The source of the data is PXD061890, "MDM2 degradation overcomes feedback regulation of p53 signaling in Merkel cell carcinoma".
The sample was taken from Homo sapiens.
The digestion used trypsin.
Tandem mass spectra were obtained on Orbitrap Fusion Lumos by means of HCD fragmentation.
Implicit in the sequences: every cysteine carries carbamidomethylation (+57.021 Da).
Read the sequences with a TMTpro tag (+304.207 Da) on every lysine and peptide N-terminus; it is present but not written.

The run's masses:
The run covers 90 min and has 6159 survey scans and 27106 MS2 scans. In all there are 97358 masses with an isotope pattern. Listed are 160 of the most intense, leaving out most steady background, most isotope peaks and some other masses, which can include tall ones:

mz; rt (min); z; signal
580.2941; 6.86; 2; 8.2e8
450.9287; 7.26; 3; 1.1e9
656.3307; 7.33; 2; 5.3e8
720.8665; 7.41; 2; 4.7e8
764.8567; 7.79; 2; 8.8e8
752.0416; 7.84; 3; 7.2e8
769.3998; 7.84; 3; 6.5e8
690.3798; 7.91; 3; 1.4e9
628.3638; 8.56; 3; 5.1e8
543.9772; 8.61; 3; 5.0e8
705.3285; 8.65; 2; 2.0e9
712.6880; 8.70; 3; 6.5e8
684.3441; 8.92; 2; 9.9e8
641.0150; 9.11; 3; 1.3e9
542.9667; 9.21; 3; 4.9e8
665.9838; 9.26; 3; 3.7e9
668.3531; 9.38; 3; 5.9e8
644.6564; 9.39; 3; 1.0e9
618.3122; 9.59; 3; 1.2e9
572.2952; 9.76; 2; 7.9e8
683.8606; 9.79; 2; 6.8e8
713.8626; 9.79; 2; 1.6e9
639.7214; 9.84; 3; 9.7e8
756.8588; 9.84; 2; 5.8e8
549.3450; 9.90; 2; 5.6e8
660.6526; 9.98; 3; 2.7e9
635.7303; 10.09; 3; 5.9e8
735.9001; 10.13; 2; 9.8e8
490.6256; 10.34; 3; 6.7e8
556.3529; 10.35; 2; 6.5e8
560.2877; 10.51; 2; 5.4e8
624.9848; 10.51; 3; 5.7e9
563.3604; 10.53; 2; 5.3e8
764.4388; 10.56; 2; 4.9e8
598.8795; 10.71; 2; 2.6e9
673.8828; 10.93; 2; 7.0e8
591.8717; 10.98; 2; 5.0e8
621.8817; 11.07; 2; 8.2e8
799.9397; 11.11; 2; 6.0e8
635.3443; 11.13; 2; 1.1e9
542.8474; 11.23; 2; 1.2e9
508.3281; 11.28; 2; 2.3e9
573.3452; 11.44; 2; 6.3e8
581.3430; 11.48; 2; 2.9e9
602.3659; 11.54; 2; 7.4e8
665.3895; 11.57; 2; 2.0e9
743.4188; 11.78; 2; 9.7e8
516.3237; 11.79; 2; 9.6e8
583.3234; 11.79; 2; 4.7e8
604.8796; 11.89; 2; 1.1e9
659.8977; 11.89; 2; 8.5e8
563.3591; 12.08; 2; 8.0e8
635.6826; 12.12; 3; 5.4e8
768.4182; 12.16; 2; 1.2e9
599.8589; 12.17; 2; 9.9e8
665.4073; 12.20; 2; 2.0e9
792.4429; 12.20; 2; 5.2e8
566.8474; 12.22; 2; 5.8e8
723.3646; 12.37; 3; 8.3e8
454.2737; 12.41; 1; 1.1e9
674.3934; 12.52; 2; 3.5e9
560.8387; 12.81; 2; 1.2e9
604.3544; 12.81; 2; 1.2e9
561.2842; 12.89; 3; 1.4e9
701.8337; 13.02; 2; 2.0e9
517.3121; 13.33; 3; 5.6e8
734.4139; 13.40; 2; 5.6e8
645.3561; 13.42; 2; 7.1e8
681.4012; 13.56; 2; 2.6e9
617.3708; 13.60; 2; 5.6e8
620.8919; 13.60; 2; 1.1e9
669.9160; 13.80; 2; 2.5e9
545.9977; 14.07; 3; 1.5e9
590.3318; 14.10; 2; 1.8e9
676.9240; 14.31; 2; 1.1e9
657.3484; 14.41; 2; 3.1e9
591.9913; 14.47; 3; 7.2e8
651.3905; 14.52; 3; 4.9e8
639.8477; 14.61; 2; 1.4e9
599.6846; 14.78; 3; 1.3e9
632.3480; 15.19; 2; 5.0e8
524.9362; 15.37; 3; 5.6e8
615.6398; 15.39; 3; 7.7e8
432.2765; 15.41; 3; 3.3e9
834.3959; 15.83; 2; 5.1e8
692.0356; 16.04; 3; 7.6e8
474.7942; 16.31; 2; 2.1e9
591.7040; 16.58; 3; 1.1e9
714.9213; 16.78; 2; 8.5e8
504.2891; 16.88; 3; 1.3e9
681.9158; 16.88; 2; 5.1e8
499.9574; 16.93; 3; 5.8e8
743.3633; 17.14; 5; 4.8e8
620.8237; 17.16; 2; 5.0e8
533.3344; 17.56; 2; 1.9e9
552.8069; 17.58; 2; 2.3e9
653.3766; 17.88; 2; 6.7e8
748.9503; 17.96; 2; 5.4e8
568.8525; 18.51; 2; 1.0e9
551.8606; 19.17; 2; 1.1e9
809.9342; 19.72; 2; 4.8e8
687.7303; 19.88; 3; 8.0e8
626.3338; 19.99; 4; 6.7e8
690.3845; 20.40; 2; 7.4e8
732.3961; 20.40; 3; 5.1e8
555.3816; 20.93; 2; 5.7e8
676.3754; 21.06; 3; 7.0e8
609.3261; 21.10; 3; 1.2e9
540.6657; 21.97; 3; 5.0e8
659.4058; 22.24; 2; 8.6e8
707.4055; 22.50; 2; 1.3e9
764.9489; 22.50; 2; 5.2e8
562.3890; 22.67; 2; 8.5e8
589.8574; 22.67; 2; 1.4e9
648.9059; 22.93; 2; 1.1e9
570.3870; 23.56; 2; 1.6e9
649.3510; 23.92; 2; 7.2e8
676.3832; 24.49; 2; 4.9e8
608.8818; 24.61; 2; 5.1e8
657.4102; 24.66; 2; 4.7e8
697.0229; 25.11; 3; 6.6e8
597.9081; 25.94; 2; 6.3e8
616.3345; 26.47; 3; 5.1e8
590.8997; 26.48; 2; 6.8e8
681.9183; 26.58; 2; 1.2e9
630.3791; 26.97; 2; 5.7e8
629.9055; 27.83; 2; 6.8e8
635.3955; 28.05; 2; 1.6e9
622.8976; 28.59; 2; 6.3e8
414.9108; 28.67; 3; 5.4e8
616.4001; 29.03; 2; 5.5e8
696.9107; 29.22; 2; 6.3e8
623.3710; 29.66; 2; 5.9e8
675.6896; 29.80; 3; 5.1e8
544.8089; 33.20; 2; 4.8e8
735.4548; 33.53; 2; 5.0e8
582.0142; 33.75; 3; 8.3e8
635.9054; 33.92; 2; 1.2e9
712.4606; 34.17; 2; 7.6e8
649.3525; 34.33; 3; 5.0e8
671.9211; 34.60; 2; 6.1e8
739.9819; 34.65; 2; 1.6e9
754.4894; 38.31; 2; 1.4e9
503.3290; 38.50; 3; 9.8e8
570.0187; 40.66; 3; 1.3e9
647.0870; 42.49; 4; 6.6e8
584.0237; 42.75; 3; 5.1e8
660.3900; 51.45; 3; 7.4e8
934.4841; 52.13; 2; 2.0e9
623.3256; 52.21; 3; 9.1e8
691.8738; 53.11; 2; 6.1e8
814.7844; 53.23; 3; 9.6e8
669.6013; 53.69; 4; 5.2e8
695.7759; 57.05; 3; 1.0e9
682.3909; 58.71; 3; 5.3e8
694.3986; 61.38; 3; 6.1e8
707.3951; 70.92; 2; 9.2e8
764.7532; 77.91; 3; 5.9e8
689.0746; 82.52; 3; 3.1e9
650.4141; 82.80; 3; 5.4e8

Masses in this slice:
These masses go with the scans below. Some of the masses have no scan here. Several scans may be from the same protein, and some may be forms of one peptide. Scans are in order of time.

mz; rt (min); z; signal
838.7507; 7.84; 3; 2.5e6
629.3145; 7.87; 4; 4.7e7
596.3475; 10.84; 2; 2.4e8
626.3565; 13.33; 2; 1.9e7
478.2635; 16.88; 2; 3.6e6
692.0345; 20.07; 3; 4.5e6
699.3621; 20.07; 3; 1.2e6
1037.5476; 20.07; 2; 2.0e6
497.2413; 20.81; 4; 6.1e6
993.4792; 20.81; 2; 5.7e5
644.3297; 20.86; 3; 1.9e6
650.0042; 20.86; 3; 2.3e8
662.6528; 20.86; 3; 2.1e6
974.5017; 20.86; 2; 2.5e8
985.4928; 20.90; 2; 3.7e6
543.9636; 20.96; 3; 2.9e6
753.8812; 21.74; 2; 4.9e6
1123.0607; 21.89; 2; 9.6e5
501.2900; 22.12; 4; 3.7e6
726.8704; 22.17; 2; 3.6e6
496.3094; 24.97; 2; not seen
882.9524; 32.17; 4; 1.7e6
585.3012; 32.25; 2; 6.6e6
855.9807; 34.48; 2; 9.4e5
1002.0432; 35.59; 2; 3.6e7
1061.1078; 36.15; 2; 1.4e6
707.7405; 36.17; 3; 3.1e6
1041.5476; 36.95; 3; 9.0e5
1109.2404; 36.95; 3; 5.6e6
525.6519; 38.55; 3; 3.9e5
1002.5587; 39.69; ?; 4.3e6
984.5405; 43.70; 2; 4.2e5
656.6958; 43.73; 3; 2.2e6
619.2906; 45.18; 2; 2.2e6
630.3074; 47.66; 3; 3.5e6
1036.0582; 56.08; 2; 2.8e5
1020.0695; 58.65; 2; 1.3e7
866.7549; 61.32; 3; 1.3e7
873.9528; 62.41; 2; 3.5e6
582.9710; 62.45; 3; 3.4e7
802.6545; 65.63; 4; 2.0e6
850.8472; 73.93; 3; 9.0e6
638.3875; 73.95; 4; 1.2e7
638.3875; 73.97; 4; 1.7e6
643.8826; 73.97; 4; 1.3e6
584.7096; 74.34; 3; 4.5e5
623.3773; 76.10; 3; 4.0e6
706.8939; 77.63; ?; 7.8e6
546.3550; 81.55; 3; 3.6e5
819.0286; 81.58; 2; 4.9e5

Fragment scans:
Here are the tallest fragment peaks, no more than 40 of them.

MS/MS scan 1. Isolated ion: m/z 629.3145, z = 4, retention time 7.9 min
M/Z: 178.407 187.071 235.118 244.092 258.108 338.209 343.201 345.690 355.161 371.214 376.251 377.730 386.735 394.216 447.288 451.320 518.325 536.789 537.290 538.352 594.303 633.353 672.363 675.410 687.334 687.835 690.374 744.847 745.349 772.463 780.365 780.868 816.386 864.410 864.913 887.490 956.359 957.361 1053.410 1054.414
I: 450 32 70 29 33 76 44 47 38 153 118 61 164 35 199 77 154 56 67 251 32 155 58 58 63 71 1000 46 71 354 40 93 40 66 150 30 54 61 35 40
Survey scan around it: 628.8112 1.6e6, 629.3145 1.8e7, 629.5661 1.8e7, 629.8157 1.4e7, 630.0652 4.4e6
Peak identities:
451.320	y1
538.352	y2
675.410	y3
338.209	y3²⁺
772.463	y4
386.735	y4²⁺
887.490	y5
536.789	y7²⁺
594.303	y8²⁺
687.334	y10²⁺
744.847	y11²⁺
780.365	y12²⁺
864.410	y14²⁺
376.251	b1
447.288	b2
518.325	b3
633.353	b4
690.374	b5
377.730	y4-H2O²⁺
672.363	b5-H2O
187.071	internal-AD
235.118	internal-PH
244.092	internal-QD
258.108	internal-AAD
355.161	internal-PAAD
537.290	y7²⁺ iso1
687.835	y10²⁺ iso1
745.349	y11²⁺ iso1
Best match: AAADGPPAADGEDGQDPHSK
Certainty: 99%
Source protein: Thioredoxin domain-containing protein 5 (TXNDC5, Q8NBS9)

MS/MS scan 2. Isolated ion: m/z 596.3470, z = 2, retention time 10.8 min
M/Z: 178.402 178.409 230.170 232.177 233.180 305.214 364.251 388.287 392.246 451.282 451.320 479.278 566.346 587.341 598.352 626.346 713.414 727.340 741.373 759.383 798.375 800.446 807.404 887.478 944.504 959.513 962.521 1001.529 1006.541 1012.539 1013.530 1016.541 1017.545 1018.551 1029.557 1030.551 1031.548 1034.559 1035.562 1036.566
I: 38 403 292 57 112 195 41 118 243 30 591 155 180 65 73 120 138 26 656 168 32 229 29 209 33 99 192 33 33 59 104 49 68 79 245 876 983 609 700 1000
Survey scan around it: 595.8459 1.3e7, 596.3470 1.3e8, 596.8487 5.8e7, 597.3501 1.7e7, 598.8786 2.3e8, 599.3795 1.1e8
Peak identities: -
Best match: no confident match

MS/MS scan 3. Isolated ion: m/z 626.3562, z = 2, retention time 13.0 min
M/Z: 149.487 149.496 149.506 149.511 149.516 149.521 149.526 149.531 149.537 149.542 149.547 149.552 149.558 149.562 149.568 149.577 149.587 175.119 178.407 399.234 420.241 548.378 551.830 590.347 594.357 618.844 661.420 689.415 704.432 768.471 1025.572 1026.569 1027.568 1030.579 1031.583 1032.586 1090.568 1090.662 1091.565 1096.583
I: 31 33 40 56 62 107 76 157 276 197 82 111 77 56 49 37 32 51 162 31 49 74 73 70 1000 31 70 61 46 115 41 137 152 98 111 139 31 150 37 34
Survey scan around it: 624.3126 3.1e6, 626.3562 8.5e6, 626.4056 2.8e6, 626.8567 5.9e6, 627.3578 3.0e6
Peak identities:
175.119	y1
420.241	b1
590.347	b3
689.415	b4
399.234	y3-NH3
768.471	y7-CH4SO
661.420	a4
594.357	precursor-CH4SO²⁺
Best match: DVAVM(+15.99)QLR
Certainty: 90%
Source protein: Coatomer subunit alpha (COPA, P53621)

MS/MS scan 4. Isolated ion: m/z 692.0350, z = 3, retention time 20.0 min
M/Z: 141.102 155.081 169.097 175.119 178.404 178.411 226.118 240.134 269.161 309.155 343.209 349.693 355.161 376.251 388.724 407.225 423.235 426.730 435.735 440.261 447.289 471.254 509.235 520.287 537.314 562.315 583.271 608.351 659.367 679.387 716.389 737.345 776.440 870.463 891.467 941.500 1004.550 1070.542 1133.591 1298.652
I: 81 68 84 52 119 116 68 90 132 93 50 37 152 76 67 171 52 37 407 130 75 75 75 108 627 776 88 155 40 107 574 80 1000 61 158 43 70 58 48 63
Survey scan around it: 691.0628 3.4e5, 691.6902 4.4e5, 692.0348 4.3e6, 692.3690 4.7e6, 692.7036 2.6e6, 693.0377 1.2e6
Peak identities:
175.119	y1
343.209	y3
440.261	y4
537.314	y5
269.161	y5²⁺
608.351	y6
679.387	y7
776.440	y8
388.724	y8²⁺
891.467	y9
1004.550	y10
1133.591	y11
376.251	b1
447.289	b2
562.315	b3
659.367	b4
716.389	b5
870.463	b7
941.500	b8
1070.542	b9
1298.652	b11
423.235	y4-NH3
520.287	y5-NH3
141.102	internal-PA-CO
155.081	internal-PG
169.097	internal-PA
226.118	internal-PGA
240.134	internal-PAA
309.155	internal-PGPG
355.161	internal-PGAE
509.235	internal-PGPGAE
583.271	internal-PGAELD
Best match: AADPGPGAELDPAAPPPAR
Certainty: 99%
Source protein: Protein phosphatase 1 regulatory subunit 12C (PPP1R12C, Q9BZL4)

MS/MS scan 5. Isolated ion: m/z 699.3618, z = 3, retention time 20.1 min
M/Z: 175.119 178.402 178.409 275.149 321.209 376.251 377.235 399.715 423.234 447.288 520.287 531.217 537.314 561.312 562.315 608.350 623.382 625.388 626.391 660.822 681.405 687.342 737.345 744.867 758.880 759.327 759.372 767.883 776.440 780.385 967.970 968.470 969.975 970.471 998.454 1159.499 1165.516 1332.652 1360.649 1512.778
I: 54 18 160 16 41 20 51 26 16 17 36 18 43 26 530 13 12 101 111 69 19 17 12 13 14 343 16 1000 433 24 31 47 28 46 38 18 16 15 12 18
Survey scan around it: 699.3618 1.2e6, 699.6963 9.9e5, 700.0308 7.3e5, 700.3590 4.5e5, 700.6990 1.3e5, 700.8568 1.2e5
Peak identities:
175.119	y1
537.314	y5
608.350	y6
776.440	y8
767.883	y16²⁺
376.251	b1
447.288	b2
562.315	b3
423.234	y4-NH3
520.287	y5-NH3
758.880	y16-H2O²⁺
759.372	y16-NH3²⁺
531.217	internal-PGPGAE(+21.98)
Best match: AADPGPGAELDPAAPPPAR and a sodium ion in place of a proton (+21.982 Da), position not fixed by the fragments
Certainty: 40%
Alternatives: anything else, 60%
Source protein: Protein phosphatase 1 regulatory subunit 12C (PPP1R12C, Q9BZL4), if the peptide is right

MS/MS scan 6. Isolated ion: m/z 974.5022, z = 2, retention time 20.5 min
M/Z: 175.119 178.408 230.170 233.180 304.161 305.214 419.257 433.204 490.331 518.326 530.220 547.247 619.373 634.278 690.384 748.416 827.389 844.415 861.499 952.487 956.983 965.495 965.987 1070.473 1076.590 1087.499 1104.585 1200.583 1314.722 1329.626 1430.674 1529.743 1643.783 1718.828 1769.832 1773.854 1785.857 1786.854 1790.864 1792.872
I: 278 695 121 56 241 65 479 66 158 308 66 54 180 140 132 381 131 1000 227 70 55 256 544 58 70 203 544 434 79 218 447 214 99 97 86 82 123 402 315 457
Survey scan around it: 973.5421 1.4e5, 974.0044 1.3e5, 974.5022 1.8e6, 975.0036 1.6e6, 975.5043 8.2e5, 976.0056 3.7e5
Peak identities:
175.119	y1
304.161	y2
433.204	y3
547.247	y4
634.278	y5
844.415	y7
1087.499	y9
1200.583	y10
1329.626	y11
1430.674	y12
1529.743	y13
419.257	b1
518.326	b2
619.373	b3
748.416	b4
861.499	b5
1104.585	b7
1314.722	b9
530.220	y4-NH3
827.389	y7-NH3
1070.473	y9-NH3
490.331	a2
1076.590	a7
965.495	precursor-H2O²⁺
965.987	precursor-NH3²⁺
305.214	intact tag
Best match: NVTELNEPLSNEER
Certainty: 99%
Source protein: 14-3-3 protein gamma (YWHAG, P61981)

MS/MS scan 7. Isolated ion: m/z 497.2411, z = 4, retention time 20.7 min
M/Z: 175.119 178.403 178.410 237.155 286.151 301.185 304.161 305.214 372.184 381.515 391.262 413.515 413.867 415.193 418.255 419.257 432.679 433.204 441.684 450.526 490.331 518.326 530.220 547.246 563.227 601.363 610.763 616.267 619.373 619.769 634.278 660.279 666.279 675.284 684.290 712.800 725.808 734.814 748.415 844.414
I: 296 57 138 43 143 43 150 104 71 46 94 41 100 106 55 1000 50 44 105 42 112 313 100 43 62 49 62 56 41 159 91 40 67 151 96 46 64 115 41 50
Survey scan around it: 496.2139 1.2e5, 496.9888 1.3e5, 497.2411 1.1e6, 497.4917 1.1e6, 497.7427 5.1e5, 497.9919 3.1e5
Against scan 6, this peptide measures about 37.95 Da heavier. Shared peaks include scan 6's b3, b4, y1, y2, y3, y4, y5 and y7.
Peak identities:
175.119	y1
304.161	y2
433.204	y3
547.246	y4
634.278	y5
844.414	y7
563.227	y9²⁺
619.769	y10²⁺
684.290	y11²⁺
734.814	y12²⁺
419.257	b1
518.326	b2
619.373	b3
748.415	b4
286.151	y2-H2O
415.193	y3-H2O
530.220	y4-NH3
616.267	y5-H2O
610.763	y10-H2O²⁺
675.284	y11-H2O²⁺
725.808	y12-H2O²⁺
601.363	b3-H2O
391.262	a1
490.331	a2
305.214	intact tag
Best match: NVTELNEPLSNEER and a calcium ion in place of two protons (+37.947 Da), position not fixed by the fragments
Certainty: 90%
Source protein: 14-3-3 protein gamma (YWHAG, P61981)

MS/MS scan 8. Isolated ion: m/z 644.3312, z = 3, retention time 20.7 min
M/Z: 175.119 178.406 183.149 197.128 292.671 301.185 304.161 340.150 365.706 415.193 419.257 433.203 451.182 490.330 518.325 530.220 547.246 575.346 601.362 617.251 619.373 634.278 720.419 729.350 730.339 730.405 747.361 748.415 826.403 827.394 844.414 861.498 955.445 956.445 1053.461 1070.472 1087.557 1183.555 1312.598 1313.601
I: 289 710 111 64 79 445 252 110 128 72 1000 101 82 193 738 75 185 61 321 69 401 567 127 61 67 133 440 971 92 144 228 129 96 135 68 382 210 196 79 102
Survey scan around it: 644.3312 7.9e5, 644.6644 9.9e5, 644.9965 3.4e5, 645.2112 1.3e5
Peak identities:
175.119	y1
304.161	y2
433.203	y3
547.246	y4
634.278	y5
747.361	y6
844.414	y7
1070.472	y9
1183.555	y10
1312.598	y11
419.257	b1
518.325	b2
619.373	b3
748.415	b4
861.498	b5
1087.557	b7
415.193	y3-H2O
530.220	y4-NH3
617.251	y5-NH3
729.350	y6-H2O
730.339	y6-NH3
826.403	y7-H2O
827.394	y7-NH3
955.445	y8-H2O
601.362	b3-H2O
730.405	b4-H2O
490.330	a2
720.419	a4
340.150	internal-ELN(-17.03)
1313.601	y11 iso1
Best match: NVTELN(-17.03)EPLSNEER
Certainty: 40%
Alternatives: anything else, 60%
Source protein: 14-3-3 protein gamma (YWHAG, P61981), if the peptide is right

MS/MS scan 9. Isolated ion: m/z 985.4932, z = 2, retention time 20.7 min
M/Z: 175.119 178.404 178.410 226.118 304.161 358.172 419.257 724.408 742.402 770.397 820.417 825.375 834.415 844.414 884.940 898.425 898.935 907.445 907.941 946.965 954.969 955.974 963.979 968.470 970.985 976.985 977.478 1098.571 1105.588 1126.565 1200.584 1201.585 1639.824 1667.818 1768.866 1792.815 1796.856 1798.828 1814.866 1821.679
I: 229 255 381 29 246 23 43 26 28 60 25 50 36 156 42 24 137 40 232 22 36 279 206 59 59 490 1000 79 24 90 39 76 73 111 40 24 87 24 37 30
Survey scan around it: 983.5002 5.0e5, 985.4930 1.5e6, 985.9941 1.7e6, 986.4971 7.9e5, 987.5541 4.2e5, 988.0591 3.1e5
Peak identities:
175.119	y1
304.161	y2
844.414	y7
1200.584	y10
419.257	b1
770.397	b4
1126.565	b7
742.402	a4
1098.571	a7
976.985	precursor-NH3²⁺
977.478	precursor-NH3²⁺ iso1
Best match: NVTELNEPLSNEER + a sodium ion in place of a proton (+21.982 Da) (site open)
Certainty: 40%
Alternatives: anything else, 60%
Source protein: 14-3-3 protein gamma (YWHAG, P61981), if the peptide is right

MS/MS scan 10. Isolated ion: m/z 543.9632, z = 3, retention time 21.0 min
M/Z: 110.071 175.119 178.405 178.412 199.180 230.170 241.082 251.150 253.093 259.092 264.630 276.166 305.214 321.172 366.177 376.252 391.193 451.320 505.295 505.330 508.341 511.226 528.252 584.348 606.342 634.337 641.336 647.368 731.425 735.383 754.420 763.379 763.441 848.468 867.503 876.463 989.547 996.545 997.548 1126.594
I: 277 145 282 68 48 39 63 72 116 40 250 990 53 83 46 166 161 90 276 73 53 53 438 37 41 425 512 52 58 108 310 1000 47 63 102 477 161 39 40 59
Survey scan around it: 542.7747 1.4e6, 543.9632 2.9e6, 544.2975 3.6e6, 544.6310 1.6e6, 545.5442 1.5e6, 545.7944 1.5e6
Peak identities:
175.119	y1
276.166	y2
391.193	y3
528.252	y4
264.630	y4²⁺
641.336	y5
321.172	y5²⁺
754.420	y6
867.503	y7
996.545	y8
376.252	b1
505.295	b2
634.337	b3
763.379	b4
876.463	b5
989.547	b6
511.226	y4-NH3
606.342	a3
735.383	a4
848.468	a5
241.082	internal-EE-H2O
251.150	internal-LH
253.093	internal-HD
259.092	internal-EE
366.177	internal-LHD
110.071	imm(H)
305.214	intact tag
997.548	y8 iso1
Best match: AEEELLLHDTR
Certainty: 99%
Source protein: Protein phosphatase 1 regulatory subunit 12C (PPP1R12C, Q9BZL4)

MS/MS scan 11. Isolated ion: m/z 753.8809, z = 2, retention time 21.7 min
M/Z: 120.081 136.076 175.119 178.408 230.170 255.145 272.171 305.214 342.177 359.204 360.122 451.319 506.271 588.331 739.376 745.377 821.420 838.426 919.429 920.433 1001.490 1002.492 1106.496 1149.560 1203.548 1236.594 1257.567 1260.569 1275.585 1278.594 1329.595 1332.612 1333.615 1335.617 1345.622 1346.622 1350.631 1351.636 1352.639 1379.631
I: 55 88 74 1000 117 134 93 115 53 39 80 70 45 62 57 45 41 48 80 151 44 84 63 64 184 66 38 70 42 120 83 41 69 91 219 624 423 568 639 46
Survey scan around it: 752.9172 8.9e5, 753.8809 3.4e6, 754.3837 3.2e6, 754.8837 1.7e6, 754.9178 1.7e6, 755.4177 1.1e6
Peak identities:
175.119	y1
272.171	y2
359.204	y3
506.271	y4
919.429	y7
588.331	b3
838.426	b5
1001.490	b6
255.145	y2-NH3
342.177	y3-NH3
120.081	imm(F)
136.076	imm(Y)
305.214	intact tag
Best match: PGEYSYFSPR
Certainty: 90%
Source protein: Condensin complex subunit 2 (NCAPH, Q15003)

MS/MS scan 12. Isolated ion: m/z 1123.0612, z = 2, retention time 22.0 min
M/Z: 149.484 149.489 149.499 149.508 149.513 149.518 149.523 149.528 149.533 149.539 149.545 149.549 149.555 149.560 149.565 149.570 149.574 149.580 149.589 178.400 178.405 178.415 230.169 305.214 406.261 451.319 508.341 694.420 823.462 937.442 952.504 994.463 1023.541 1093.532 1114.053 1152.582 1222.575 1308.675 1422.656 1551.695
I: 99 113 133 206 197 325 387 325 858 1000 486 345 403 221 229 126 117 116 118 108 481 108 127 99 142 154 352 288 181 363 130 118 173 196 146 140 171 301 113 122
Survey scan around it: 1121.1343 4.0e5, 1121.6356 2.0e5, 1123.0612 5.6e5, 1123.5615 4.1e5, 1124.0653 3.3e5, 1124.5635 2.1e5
Peak identities:
451.319	y1
508.341	y2
694.420	y3
823.462	y4
952.504	y5
1023.541	y6
1152.582	y7
1308.675	y9
406.261	b1
937.442	b6
994.463	b7
1093.532	b8
1222.575	b9
1422.656	b11
1551.695	b12
1114.053	precursor-H2O²⁺
305.214	intact tag
Best match: TTGEEN(+0.98)GVEAEEWGK
Certainty: 98%
Source protein: Dynamin-1-like protein (DNM1L, O00429)

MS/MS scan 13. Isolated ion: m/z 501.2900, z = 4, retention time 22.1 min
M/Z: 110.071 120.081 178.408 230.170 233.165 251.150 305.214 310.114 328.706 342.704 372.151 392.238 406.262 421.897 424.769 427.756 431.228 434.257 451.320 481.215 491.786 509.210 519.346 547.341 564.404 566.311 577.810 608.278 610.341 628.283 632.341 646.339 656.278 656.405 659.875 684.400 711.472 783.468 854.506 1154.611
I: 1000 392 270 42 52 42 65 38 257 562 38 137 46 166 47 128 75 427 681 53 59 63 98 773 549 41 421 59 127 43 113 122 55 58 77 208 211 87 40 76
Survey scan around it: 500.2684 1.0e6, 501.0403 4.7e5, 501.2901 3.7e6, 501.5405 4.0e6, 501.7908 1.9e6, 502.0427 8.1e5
Peak identities:
451.320	y1
564.404	y2
711.472	y3
424.769	y4²⁺
610.341	y8²⁺
659.875	y9²⁺
434.257	b1
547.341	b2
684.400	b3
342.704	b3²⁺
783.468	b4
392.238	b4²⁺
854.506	b5
427.756	b5²⁺
491.786	b6²⁺
1154.611	b8
577.810	b8²⁺
646.339	b9²⁺
431.228	b9³⁺
566.311	y7-NH3²⁺
406.262	a1
519.346	a2
656.405	a3
251.150	internal-LH
310.114	internal-GDH
372.151	internal-AQGD
110.071	imm(H)
120.081	imm(F)
305.214	intact tag
Best match: ELHVAQGDHFIK
Certainty: 99%
Source protein: Thioredoxin domain-containing protein 5 (TXNDC5, Q8NBS9)

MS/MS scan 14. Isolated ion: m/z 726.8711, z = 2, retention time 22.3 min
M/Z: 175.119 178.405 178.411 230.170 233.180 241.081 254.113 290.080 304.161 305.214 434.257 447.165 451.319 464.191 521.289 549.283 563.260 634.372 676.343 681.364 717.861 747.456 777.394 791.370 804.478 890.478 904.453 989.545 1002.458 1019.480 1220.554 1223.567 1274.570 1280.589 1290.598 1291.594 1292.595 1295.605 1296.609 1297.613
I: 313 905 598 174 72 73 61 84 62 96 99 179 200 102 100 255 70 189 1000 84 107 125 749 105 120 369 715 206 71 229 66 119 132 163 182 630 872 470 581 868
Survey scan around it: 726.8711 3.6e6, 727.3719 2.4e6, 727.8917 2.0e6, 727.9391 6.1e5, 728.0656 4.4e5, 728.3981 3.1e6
Peak identities:
175.119	y1
304.161	y2
464.191	y3
563.260	y4
676.343	y5
791.370	y6
904.453	y7
1019.480	y8
434.257	b1
549.283	b2
777.394	b4
890.478	b5
989.545	b6
447.165	y3-NH3
1002.458	y8-NH3
521.289	a2
634.372	a3
717.861	precursor-H2O²⁺
290.080	internal-CE
305.214	intact tag
Best match: EDLDIVCER
Certainty: 99%
Source protein: DNA mismatch repair protein Mlh1 (MLH1, P40692)

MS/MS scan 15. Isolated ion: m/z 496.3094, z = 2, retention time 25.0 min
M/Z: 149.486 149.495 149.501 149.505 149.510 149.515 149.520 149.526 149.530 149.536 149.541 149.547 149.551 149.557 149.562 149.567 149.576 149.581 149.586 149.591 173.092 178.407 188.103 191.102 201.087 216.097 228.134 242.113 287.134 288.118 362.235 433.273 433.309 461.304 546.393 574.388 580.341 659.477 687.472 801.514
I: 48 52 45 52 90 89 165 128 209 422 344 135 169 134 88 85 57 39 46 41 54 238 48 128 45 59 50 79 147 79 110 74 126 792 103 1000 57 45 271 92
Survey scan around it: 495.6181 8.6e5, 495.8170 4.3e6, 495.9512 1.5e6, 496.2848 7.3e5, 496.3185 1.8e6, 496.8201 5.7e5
Peak identities:
191.102	y2
362.235	b1
461.304	b2
574.388	b3
687.472	b4
801.514	b5
173.092	y2-H2O
287.134	y3-H2O
288.118	y3-NH3
433.309	a2
546.393	a3
659.477	a4
188.103	internal-NT-CO
216.097	internal-NT
228.134	internal-IN
Best match: GVIINTA
Certainty: 95%
Source protein: 3-hydroxyacyl-CoA dehydrogenase type-2 (HSD17B10, Q99714)

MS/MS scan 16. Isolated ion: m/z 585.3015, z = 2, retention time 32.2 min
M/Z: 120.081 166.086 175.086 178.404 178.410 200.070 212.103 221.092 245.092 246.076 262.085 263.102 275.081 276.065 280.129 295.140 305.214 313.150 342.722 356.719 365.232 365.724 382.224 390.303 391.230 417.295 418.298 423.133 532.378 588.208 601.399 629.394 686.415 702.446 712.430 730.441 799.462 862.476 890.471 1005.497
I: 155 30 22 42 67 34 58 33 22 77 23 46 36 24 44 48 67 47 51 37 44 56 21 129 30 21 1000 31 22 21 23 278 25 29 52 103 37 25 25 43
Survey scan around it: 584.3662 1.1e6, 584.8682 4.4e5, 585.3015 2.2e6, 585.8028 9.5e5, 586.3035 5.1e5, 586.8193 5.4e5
Peak identities:
166.086	y1
280.129	y2
418.298	b1
629.394	b3
730.441	b4
890.471	b5
263.102	y2-NH3
423.133	y3-NH3
712.430	b4-H2O
390.303	a1
601.399	a3
702.446	a4
862.476	a5
212.103	internal-PN
262.085	internal-TC
275.081	internal-CN
295.140	internal-PNT-H2O
313.150	internal-PNT
120.081	imm(F)
305.214	intact tag
Best match: LPNTCNF
Certainty: 98%
Source protein: Selenocysteine lyase (SCLY, Q96I15)

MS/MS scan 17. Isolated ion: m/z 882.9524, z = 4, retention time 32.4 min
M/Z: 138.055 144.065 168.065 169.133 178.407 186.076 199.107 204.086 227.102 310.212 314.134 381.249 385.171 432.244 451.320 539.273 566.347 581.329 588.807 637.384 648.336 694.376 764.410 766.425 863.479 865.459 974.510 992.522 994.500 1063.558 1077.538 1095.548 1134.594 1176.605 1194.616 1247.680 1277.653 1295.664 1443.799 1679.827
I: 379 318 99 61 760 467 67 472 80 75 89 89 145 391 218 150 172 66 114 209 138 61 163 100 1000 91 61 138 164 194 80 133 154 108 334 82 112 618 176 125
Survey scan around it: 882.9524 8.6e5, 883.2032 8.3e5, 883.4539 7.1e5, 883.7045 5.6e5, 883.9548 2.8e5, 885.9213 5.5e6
Peak identities: -
Best match: unassigned

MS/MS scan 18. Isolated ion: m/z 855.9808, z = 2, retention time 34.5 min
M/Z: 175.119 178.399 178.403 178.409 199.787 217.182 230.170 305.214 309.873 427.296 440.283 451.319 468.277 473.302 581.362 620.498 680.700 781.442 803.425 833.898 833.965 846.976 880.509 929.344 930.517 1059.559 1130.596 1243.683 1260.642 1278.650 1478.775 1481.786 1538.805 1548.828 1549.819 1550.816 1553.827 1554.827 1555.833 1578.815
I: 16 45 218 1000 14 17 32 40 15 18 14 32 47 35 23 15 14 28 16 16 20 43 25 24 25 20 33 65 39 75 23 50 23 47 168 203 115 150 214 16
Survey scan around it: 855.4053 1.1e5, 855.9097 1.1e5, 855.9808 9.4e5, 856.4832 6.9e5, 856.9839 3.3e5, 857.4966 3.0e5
Peak identities:
451.319	y1
930.517	y6
1059.559	y7
1130.596	y8
1243.683	y9
468.277	b1
581.362	b2
781.442	b4
880.509	b5
1260.642	b9
440.283	a1
846.976	precursor-H2O²⁺
305.214	intact tag
Best match: YLAEVATGEK with a sodium ion in place of a proton (+21.982 Da); the site is not settled
Certainty: 40%
Alternatives: anything else, 60%
Source protein: 14-3-3 protein gamma (YWHAG, P61981), if the peptide is right

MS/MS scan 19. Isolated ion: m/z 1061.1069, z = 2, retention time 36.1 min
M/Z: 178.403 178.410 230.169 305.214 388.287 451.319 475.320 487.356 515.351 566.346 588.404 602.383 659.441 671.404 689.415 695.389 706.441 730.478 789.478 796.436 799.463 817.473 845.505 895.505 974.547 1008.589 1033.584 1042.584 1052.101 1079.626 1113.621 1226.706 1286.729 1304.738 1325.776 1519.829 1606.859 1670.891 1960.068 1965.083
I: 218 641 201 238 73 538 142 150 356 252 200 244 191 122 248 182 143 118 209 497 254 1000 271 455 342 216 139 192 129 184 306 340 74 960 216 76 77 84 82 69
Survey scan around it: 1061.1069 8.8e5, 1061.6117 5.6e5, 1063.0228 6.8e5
Peak identities:
451.319	y1
566.346	y2
695.389	y3
796.436	y4
895.505	y5
1008.589	y6
1079.626	y7
1304.738	y9
1519.829	y11
1606.859	y12
515.351	b2
602.383	b3
689.415	b4
817.473	b5
1042.584	b7
1113.621	b8
1226.706	b9
1325.776	b10
1670.891	b13
1286.729	y9-H2O
671.404	b4-H2O
799.463	b5-H2O
487.356	a2
789.478	a5
1052.101	precursor-H2O²⁺
305.214	intact tag
Best match: PLSSQPQAIVTEDK
Certainty: 99%
Source protein: DNA mismatch repair protein Mlh1 (MLH1, P40692)

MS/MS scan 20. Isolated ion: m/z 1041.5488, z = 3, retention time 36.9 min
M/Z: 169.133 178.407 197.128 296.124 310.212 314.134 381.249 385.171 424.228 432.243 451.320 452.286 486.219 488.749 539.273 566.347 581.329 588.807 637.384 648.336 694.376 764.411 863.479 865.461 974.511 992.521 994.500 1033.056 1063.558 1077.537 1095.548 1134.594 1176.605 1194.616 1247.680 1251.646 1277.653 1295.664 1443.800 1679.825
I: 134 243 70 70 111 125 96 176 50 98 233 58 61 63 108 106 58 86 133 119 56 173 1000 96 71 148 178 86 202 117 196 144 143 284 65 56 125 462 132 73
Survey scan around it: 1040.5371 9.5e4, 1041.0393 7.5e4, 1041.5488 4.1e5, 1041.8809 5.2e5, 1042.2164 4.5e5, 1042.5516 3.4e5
Peak identities:
451.320	y1
566.347	y2
637.384	y3
863.479	y5
432.243	y5²⁺
992.521	y6
1063.558	y7
1134.594	y8
1247.680	y9
1443.800	y11
764.411	b5
865.461	b6
994.500	b7
1095.548	b8
1194.616	b9
1295.664	b10
1679.825	b14
974.511	y6-H2O
1077.537	b8-H2O
1176.605	b9-H2O
1277.653	b10-H2O
169.133	internal-PV-CO
197.128	internal-PV
296.124	internal-PSE-H2O
310.212	internal-PVL
314.134	internal-PSE
381.249	internal-APVL
385.171	internal-PSEA
452.286	internal-PVLAA
581.329	internal-PVLAAE
Best match: TETGATETVTPSEAPVLAAEPEADK
Certainty: 99%
Source protein: Thioredoxin domain-containing protein 5 (TXNDC5, Q8NBS9)

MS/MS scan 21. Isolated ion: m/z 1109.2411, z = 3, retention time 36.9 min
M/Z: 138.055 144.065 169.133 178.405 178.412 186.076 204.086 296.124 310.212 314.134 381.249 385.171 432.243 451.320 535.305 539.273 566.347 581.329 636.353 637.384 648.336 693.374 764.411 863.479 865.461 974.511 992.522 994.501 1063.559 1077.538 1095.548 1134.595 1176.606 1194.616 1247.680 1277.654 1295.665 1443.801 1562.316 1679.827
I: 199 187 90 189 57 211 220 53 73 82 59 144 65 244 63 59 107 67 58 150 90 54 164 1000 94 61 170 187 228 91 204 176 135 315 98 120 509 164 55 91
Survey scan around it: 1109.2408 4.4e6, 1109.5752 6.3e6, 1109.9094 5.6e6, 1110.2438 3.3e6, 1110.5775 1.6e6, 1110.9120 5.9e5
Peak identities: -
Best match: unidentified

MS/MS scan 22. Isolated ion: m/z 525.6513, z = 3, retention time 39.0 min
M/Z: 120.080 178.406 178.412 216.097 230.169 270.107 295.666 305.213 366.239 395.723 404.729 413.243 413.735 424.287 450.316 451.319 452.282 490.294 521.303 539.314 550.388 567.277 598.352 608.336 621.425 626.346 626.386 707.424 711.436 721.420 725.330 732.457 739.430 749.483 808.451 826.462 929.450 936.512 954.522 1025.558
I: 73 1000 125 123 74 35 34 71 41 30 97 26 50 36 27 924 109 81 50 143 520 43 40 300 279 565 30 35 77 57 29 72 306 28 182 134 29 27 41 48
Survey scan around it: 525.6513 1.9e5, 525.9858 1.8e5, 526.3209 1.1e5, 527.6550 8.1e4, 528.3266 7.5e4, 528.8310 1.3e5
Peak identities:
451.319	y1
550.388	y2
621.425	y3
749.483	y4
452.282	b1
539.314	b2
626.346	b3
739.430	b4
826.462	b5
954.522	b6
1025.558	b7
732.457	y4-NH3
521.303	b2-H2O
608.336	b3-H2O
721.420	b4-H2O
808.451	b5-H2O
936.512	b6-H2O
424.287	a1
598.352	a3
711.436	a4
216.097	internal-SQ
120.080	imm(F)
305.213	intact tag
Best match: FSSLSQAVK
Certainty: 99%
Source protein: Synapsin-2 (SYN2, Q92777)

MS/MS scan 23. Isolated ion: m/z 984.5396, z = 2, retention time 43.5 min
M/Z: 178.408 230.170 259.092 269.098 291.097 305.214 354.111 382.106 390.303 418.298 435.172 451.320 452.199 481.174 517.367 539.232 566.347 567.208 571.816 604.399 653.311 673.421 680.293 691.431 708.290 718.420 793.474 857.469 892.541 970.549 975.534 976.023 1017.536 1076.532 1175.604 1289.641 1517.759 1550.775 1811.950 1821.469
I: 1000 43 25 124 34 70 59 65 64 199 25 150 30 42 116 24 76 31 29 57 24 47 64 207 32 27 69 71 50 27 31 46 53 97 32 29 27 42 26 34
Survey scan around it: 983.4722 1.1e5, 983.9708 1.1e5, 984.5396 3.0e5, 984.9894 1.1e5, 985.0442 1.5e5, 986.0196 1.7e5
Peak identities:
451.320	y1
566.347	y2
793.474	y4
892.541	y5
1550.775	y10
418.298	b1
718.420	b3
1076.532	b6
1175.604	b7
1289.641	b8
1517.759	b10
390.303	a1
975.534	precursor-H2O²⁺
976.023	precursor-NH3²⁺
305.214	intact tag
Best match: IWNNEDVNLDK
Certainty: 99%
Source protein: Nucleolar protein 11 (NOL11, Q9H8H0)

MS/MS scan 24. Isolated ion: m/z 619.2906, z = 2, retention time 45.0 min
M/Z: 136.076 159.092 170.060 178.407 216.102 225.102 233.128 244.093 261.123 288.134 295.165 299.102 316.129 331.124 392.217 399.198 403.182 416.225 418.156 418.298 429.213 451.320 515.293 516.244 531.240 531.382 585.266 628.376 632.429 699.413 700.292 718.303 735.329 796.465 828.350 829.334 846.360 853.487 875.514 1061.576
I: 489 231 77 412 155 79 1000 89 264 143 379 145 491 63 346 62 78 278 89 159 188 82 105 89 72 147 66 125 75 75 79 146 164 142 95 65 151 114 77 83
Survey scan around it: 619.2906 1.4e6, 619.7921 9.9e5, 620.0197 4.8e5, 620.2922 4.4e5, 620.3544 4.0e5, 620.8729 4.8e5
Peak identities: -
Best match: not identified

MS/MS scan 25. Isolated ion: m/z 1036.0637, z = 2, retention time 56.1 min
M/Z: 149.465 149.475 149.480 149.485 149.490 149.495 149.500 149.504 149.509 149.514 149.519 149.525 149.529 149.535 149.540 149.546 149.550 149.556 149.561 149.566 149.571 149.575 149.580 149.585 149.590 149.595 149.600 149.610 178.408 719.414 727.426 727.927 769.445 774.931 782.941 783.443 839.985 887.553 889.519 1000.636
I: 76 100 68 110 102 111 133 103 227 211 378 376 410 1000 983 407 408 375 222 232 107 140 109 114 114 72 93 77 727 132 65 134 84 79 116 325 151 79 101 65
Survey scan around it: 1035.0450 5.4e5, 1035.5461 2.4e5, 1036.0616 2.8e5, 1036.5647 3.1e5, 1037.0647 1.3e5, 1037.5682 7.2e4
Peak identities: -
Best match: not identified

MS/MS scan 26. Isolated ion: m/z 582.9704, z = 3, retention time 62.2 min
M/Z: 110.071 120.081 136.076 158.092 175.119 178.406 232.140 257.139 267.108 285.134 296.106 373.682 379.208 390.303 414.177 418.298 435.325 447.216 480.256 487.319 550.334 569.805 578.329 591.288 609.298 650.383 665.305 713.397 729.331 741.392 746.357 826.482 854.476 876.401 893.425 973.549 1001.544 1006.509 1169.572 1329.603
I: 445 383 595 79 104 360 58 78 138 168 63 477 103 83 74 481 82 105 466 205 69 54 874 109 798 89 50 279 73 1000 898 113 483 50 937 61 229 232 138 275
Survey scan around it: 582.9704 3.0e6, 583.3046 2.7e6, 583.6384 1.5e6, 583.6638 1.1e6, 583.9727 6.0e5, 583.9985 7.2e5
Peak identities:
175.119	y1
232.140	y2
379.208	y3
480.256	y4
609.298	y5
746.357	y6
373.682	y6²⁺
893.425	y7
447.216	y7²⁺
1006.509	y8
1169.572	y9
1329.603	y10
665.305	y10²⁺
418.298	b1
578.329	b2
741.392	b3
854.476	b4
1001.544	b5
569.805	b6²⁺
158.092	y1-NH3
591.288	y5-H2O
729.331	y6-NH3
876.401	y7-NH3
390.303	a1
550.334	a2
713.397	a3
826.482	a4
973.549	a5
257.139	internal-FH-CO
267.108	internal-HE
285.134	internal-FH
414.177	internal-FHE
110.071	imm(H)
120.081	imm(F)
136.076	imm(Y)
Best match: ICYIFHETFGR
Certainty: 99%
Source protein: Dynamin-1-like protein (DNM1L, O00429)

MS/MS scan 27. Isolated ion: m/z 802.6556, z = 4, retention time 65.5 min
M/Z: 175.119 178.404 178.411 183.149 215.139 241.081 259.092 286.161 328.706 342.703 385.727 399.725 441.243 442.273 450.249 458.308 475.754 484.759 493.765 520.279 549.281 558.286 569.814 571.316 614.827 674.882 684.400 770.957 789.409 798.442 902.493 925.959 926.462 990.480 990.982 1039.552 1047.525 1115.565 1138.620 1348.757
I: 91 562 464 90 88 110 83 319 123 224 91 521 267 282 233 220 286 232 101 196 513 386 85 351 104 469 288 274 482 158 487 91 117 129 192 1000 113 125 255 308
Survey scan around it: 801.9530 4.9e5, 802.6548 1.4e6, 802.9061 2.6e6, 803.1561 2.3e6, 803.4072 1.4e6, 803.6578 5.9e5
Peak identities:
175.119	y1
458.308	y4
789.409	y7
902.493	y8
1039.552	y9
520.279	y9²⁺
1138.620	y10
569.814	y10²⁺
1348.757	y12
674.882	y12²⁺
925.959	y16²⁺
990.480	y17²⁺
442.273	b1
571.316	b2
286.161	b2²⁺
684.400	b3
342.703	b3²⁺
798.442	b4
399.725	b4²⁺
450.249	b5²⁺
493.765	b6²⁺
1115.565	b7
558.286	b7²⁺
614.827	b8²⁺
441.243	b5-H2O²⁺
484.759	b6-H2O²⁺
549.281	b7-H2O²⁺
241.081	internal-EE-H2O
259.092	internal-EE
926.462	y16²⁺ iso1
990.982	y17²⁺ iso1
Best match: HELNTSEIEEEEDPLVHLSEDVIAR
Certainty: 99%
Source protein: E3 ubiquitin-protein ligase UBR2 (UBR2, Q8IWV8)

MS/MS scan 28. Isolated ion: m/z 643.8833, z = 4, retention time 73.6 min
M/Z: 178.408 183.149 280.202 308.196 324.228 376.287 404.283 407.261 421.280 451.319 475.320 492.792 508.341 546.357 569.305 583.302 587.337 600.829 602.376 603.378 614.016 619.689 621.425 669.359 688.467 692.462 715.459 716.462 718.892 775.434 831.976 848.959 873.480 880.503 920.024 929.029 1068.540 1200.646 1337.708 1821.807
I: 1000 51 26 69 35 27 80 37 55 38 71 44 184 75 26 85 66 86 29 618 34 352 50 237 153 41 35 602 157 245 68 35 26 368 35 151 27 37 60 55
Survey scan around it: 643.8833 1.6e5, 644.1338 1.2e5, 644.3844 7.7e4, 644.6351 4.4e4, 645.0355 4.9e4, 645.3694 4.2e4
Peak identities:
451.319	y1
508.341	y2
621.425	y3
692.462	y4
1200.646	y9
600.829	y9²⁺
1337.708	y10
669.359	y10²⁺
718.892	y11²⁺
775.434	y12²⁺
831.976	y13²⁺
880.503	y14²⁺
587.337	y14³⁺
929.029	y15²⁺
619.689	y15³⁺
404.283	b1
475.320	b2
546.357	b3
603.378	b4
716.462	b5
920.024	y15-H2O²⁺
376.287	a1
688.467	a5
308.196	internal-LPP
324.228	internal-PIL
421.280	internal-LPPI
Best match: VAAGLPPILVHTDAAQALGK with a sodium ion in place of a proton (+21.982 Da); the site is not settled
Certainty: 90%
Source protein: Selenocysteine lyase (SCLY, Q96I15)

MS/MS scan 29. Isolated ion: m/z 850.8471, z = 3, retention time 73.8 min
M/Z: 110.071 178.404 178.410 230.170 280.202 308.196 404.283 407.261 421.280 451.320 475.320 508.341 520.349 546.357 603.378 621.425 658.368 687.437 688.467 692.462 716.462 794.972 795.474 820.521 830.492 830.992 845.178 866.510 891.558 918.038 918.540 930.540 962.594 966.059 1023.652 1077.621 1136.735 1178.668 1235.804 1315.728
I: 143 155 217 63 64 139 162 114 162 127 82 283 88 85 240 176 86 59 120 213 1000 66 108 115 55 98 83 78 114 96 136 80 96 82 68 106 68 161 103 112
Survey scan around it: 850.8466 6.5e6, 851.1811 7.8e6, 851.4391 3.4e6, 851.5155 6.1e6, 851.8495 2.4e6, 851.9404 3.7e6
Relative to scan 28, the neutral mass is about 21.98 Da lighter. Recurring here: that scan's b2, b3, b4, b5, y1, y2, y3 and y4. Moved by the same mass, divided by the ion's charge: scan 28's y9 to 1178.668, y10 to 1315.728, y10²⁺ to 658.368, y15²⁺ to 918.038.
Peak identities:
451.320	y1
508.341	y2
621.425	y3
692.462	y4
820.521	y5
891.558	y6
962.594	y7
1077.621	y8
1178.668	y9
1315.728	y10
658.368	y10²⁺
918.038	y15²⁺
404.283	b1
475.320	b2
546.357	b3
603.378	b4
716.462	b5
1023.652	b8
1136.735	b9
1235.804	b10
794.972	b13²⁺
830.492	b14²⁺
966.059	y16-NH3²⁺
688.467	a5
845.178	precursor-NH3³⁺
308.196	internal-LPP
421.280	internal-LPPI
520.349	internal-PPILV
110.071	imm(H)
795.474	b13²⁺ iso1
830.992	b14²⁺ iso1
918.540	y15²⁺ iso1
Best match: VAAGLPPILVHTDAAQALGK
Certainty: 99%
Source protein: Selenocysteine lyase (SCLY, Q96I15)

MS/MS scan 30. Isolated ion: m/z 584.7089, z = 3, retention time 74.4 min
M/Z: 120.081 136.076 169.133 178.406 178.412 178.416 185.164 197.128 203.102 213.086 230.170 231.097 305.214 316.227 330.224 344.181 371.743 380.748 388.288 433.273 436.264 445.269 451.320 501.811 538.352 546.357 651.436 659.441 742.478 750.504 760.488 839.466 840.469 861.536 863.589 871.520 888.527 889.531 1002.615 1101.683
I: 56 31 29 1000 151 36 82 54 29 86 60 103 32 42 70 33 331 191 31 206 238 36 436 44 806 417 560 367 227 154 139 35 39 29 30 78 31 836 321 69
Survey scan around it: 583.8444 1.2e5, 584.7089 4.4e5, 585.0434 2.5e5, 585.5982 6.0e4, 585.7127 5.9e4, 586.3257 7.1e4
Peak identities:
451.320	y1
538.352	y2
651.436	y3
750.504	y4
863.589	y5
433.273	b1
546.357	b2
659.441	b3
760.488	b4
889.531	b5
1002.615	b6
1101.683	b7
742.478	b4-H2O
871.520	b5-H2O
861.536	a5
203.102	internal-TE-CO
213.086	internal-TE-H2O
231.097	internal-TE
344.181	internal-ITE
305.214	intact tag
Best match: QLITELVISK
Certainty: 99%
Source protein: Synapsin-2 (SYN2, Q92777)

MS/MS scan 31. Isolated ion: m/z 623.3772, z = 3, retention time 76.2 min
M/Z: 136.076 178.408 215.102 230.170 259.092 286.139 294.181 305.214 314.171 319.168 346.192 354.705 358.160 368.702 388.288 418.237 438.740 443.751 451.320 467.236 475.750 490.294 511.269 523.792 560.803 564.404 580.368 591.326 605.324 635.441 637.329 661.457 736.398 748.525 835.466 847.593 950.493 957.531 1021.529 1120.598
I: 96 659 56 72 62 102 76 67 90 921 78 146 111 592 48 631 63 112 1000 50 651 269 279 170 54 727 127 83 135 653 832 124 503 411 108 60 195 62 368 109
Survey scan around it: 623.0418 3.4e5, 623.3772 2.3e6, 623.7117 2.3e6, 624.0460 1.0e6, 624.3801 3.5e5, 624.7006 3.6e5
Peak identities:
451.320	y1
564.404	y2
635.441	y3
748.525	y4
847.593	y5
1021.529	b6
511.269	b6²⁺
1120.598	b7
560.803	b7²⁺
305.214	intact tag
Best match: ENSTERVIAIK
Certainty: 50%
Alternatives: anything else, 50%
Source protein: Protocadherin Fat 2 (FAT2, Q9NYQ8), if the peptide is right

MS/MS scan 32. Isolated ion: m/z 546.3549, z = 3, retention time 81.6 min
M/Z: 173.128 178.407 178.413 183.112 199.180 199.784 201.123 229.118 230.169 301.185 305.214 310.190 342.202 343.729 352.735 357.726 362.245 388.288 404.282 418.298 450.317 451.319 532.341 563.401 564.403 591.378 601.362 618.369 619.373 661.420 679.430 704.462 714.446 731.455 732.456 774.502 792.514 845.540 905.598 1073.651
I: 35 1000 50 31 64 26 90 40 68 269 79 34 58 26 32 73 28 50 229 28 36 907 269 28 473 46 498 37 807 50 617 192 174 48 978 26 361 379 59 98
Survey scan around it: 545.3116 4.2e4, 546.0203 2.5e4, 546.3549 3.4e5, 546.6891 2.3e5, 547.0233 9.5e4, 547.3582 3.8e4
Peak identities:
451.319	y1
564.403	y2
679.430	y3
792.514	y4
905.598	y5
404.282	b1
532.341	b2
619.373	b3
732.456	b4
845.540	b5
1073.651	b7
661.420	y3-H2O
774.502	y4-H2O
601.362	b3-H2O
714.446	b4-H2O
591.378	a3
704.462	a4
173.128	internal-SL-CO
183.112	internal-SL-H2O
201.123	internal-SL
229.118	internal-LD
342.202	internal-ILD
305.214	intact tag
Best match: VQSLILDLK
Certainty: 99%
Source protein: E3 ubiquitin-protein ligase UBR2 (UBR2, Q8IWV8)

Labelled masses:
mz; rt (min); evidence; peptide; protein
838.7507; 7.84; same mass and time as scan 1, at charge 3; AAADGPPAADGEDGQDPHSK; TXNDC5
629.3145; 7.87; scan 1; AAADGPPAADGEDGQDPHSK; TXNDC5
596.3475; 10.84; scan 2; unassigned; -
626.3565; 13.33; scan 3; DVAVM(+15.99)QLR; COPA
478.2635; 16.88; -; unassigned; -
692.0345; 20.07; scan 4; AADPGPGAELDPAAPPPAR; PPP1R12C
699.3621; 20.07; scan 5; AADPGPGAELDPAAPPPAR and a sodium ion in place of a proton (+21.982 Da), position not fixed by the fragments (only a guess); PPP1R12C, if the peptide is right
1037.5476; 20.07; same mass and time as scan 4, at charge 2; AADPGPGAELDPAAPPPAR; PPP1R12C
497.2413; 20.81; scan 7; NVTELNEPLSNEER and a calcium ion in place of two protons (+37.947 Da), position not fixed by the fragments; YWHAG
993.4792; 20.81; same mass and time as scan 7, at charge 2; NVTELNEPLSNEER and a calcium ion in place of two protons (+37.947 Da), position not fixed by the fragments; YWHAG
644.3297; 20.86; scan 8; NVTELN(-17.03)EPLSNEER (only a guess); YWHAG, if the peptide is right
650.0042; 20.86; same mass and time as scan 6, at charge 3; NVTELNEPLSNEER; YWHAG
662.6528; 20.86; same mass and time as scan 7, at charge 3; NVTELNEPLSNEER plus a calcium ion in place of two protons (+37.947 Da), site not determined; YWHAG
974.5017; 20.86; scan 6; NVTELNEPLSNEER; YWHAG
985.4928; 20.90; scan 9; NVTELNEPLSNEER, carrying a sodium ion in place of a proton (+21.982 Da) at an undetermined site (only a guess); YWHAG, if the peptide is right
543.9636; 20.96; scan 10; AEEELLLHDTR; PPP1R12C
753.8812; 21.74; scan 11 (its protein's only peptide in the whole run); PGEYSYFSPR; NCAPH (rests on one peptide)
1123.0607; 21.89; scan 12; TTGEEN(+0.98)GVEAEEWGK; DNM1L
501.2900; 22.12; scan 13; ELHVAQGDHFIK; TXNDC5
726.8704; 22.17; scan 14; EDLDIVCER; MLH1
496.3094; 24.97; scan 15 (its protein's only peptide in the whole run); GVIINTA; HSD17B10 (rests on one peptide)
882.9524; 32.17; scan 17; unassigned; -
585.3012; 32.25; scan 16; LPNTCNF; SCLY
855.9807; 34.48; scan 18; YLAEVATGEK and a sodium ion in place of a proton (+21.982 Da), position not fixed by the fragments (only a guess); YWHAG, if the peptide is right
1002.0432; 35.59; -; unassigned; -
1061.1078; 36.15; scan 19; PLSSQPQAIVTEDK; MLH1
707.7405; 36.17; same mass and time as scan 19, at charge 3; PLSSQPQAIVTEDK; MLH1
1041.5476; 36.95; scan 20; TETGATETVTPSEAPVLAAEPEADK; TXNDC5
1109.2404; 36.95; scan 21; unassigned; -
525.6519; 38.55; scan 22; FSSLSQAVK; SYN2
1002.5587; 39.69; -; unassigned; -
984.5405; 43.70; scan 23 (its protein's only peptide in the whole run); IWNNEDVNLDK; NOL11 (rests on one peptide)
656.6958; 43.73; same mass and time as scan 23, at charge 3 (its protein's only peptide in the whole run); IWNNEDVNLDK; NOL11 (rests on one peptide)
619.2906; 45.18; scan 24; unassigned; -
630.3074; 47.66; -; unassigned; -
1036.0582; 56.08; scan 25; unassigned; -
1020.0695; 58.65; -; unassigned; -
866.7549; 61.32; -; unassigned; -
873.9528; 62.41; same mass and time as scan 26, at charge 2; ICYIFHETFGR; DNM1L
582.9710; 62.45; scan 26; ICYIFHETFGR; DNM1L
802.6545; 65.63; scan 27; HELNTSEIEEEEDPLVHLSEDVIAR; UBR2
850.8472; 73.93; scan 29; VAAGLPPILVHTDAAQALGK; SCLY
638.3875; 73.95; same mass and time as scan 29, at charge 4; VAAGLPPILVHTDAAQALGK; SCLY
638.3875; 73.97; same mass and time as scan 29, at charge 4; VAAGLPPILVHTDAAQALGK; SCLY
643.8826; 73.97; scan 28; VAAGLPPILVHTDAAQALGK with a sodium ion in place of a proton (+21.982 Da) (unlocalised); SCLY
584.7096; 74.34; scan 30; QLITELVISK; SYN2
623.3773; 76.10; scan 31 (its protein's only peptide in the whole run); ENSTERVIAIK (uncertain); FAT2, if the peptide is right (rests on one peptide)
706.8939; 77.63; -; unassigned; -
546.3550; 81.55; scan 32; VQSLILDLK; UBR2
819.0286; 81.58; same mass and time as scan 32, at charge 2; VQSLILDLK; UBR2

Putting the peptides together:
- Scans 1, 13 and 20: 3 peptides of Thioredoxin domain-containing protein 5 (TXNDC5, Q8NBS9). These scans cover residues 44-63, 200-211 and 297-321 of its 432 residues.
- Scans 4 and 10: 2 peptides of Protein phosphatase 1 regulatory subunit 12C (PPP1R12C, Q9BZL4). These scans cover residues 73-91 and 200-210 of its 782 residues. Scan 5 may belong here too.
- Scans 12 and 26: 2 peptides of Dynamin-1-like protein (DNM1L, O00429). These scans cover residues 78-92 and 366-376 of its 736 residues.
- Scans 14 and 19: 2 peptides of DNA mismatch repair protein Mlh1 (MLH1, P40692). These scans cover residues 71-79 and 403-416 of its 756 residues.
- Scans 16, 28 and 29: 2 peptides of Selenocysteine lyase (SCLY, Q96I15). These scans cover residues 221-240 and 355-361 of its 445 residues.
- Scans 22 and 30: 2 peptides of Synapsin-2 (SYN2, Q92777). These scans cover residues 83-91 and 404-413 of its 582 residues.
- Scans 27 and 32: 2 peptides of E3 ubiquitin-protein ligase UBR2 (UBR2, Q8IWV8). These scans cover residues 166-190 and 474-482 of its 1755 residues.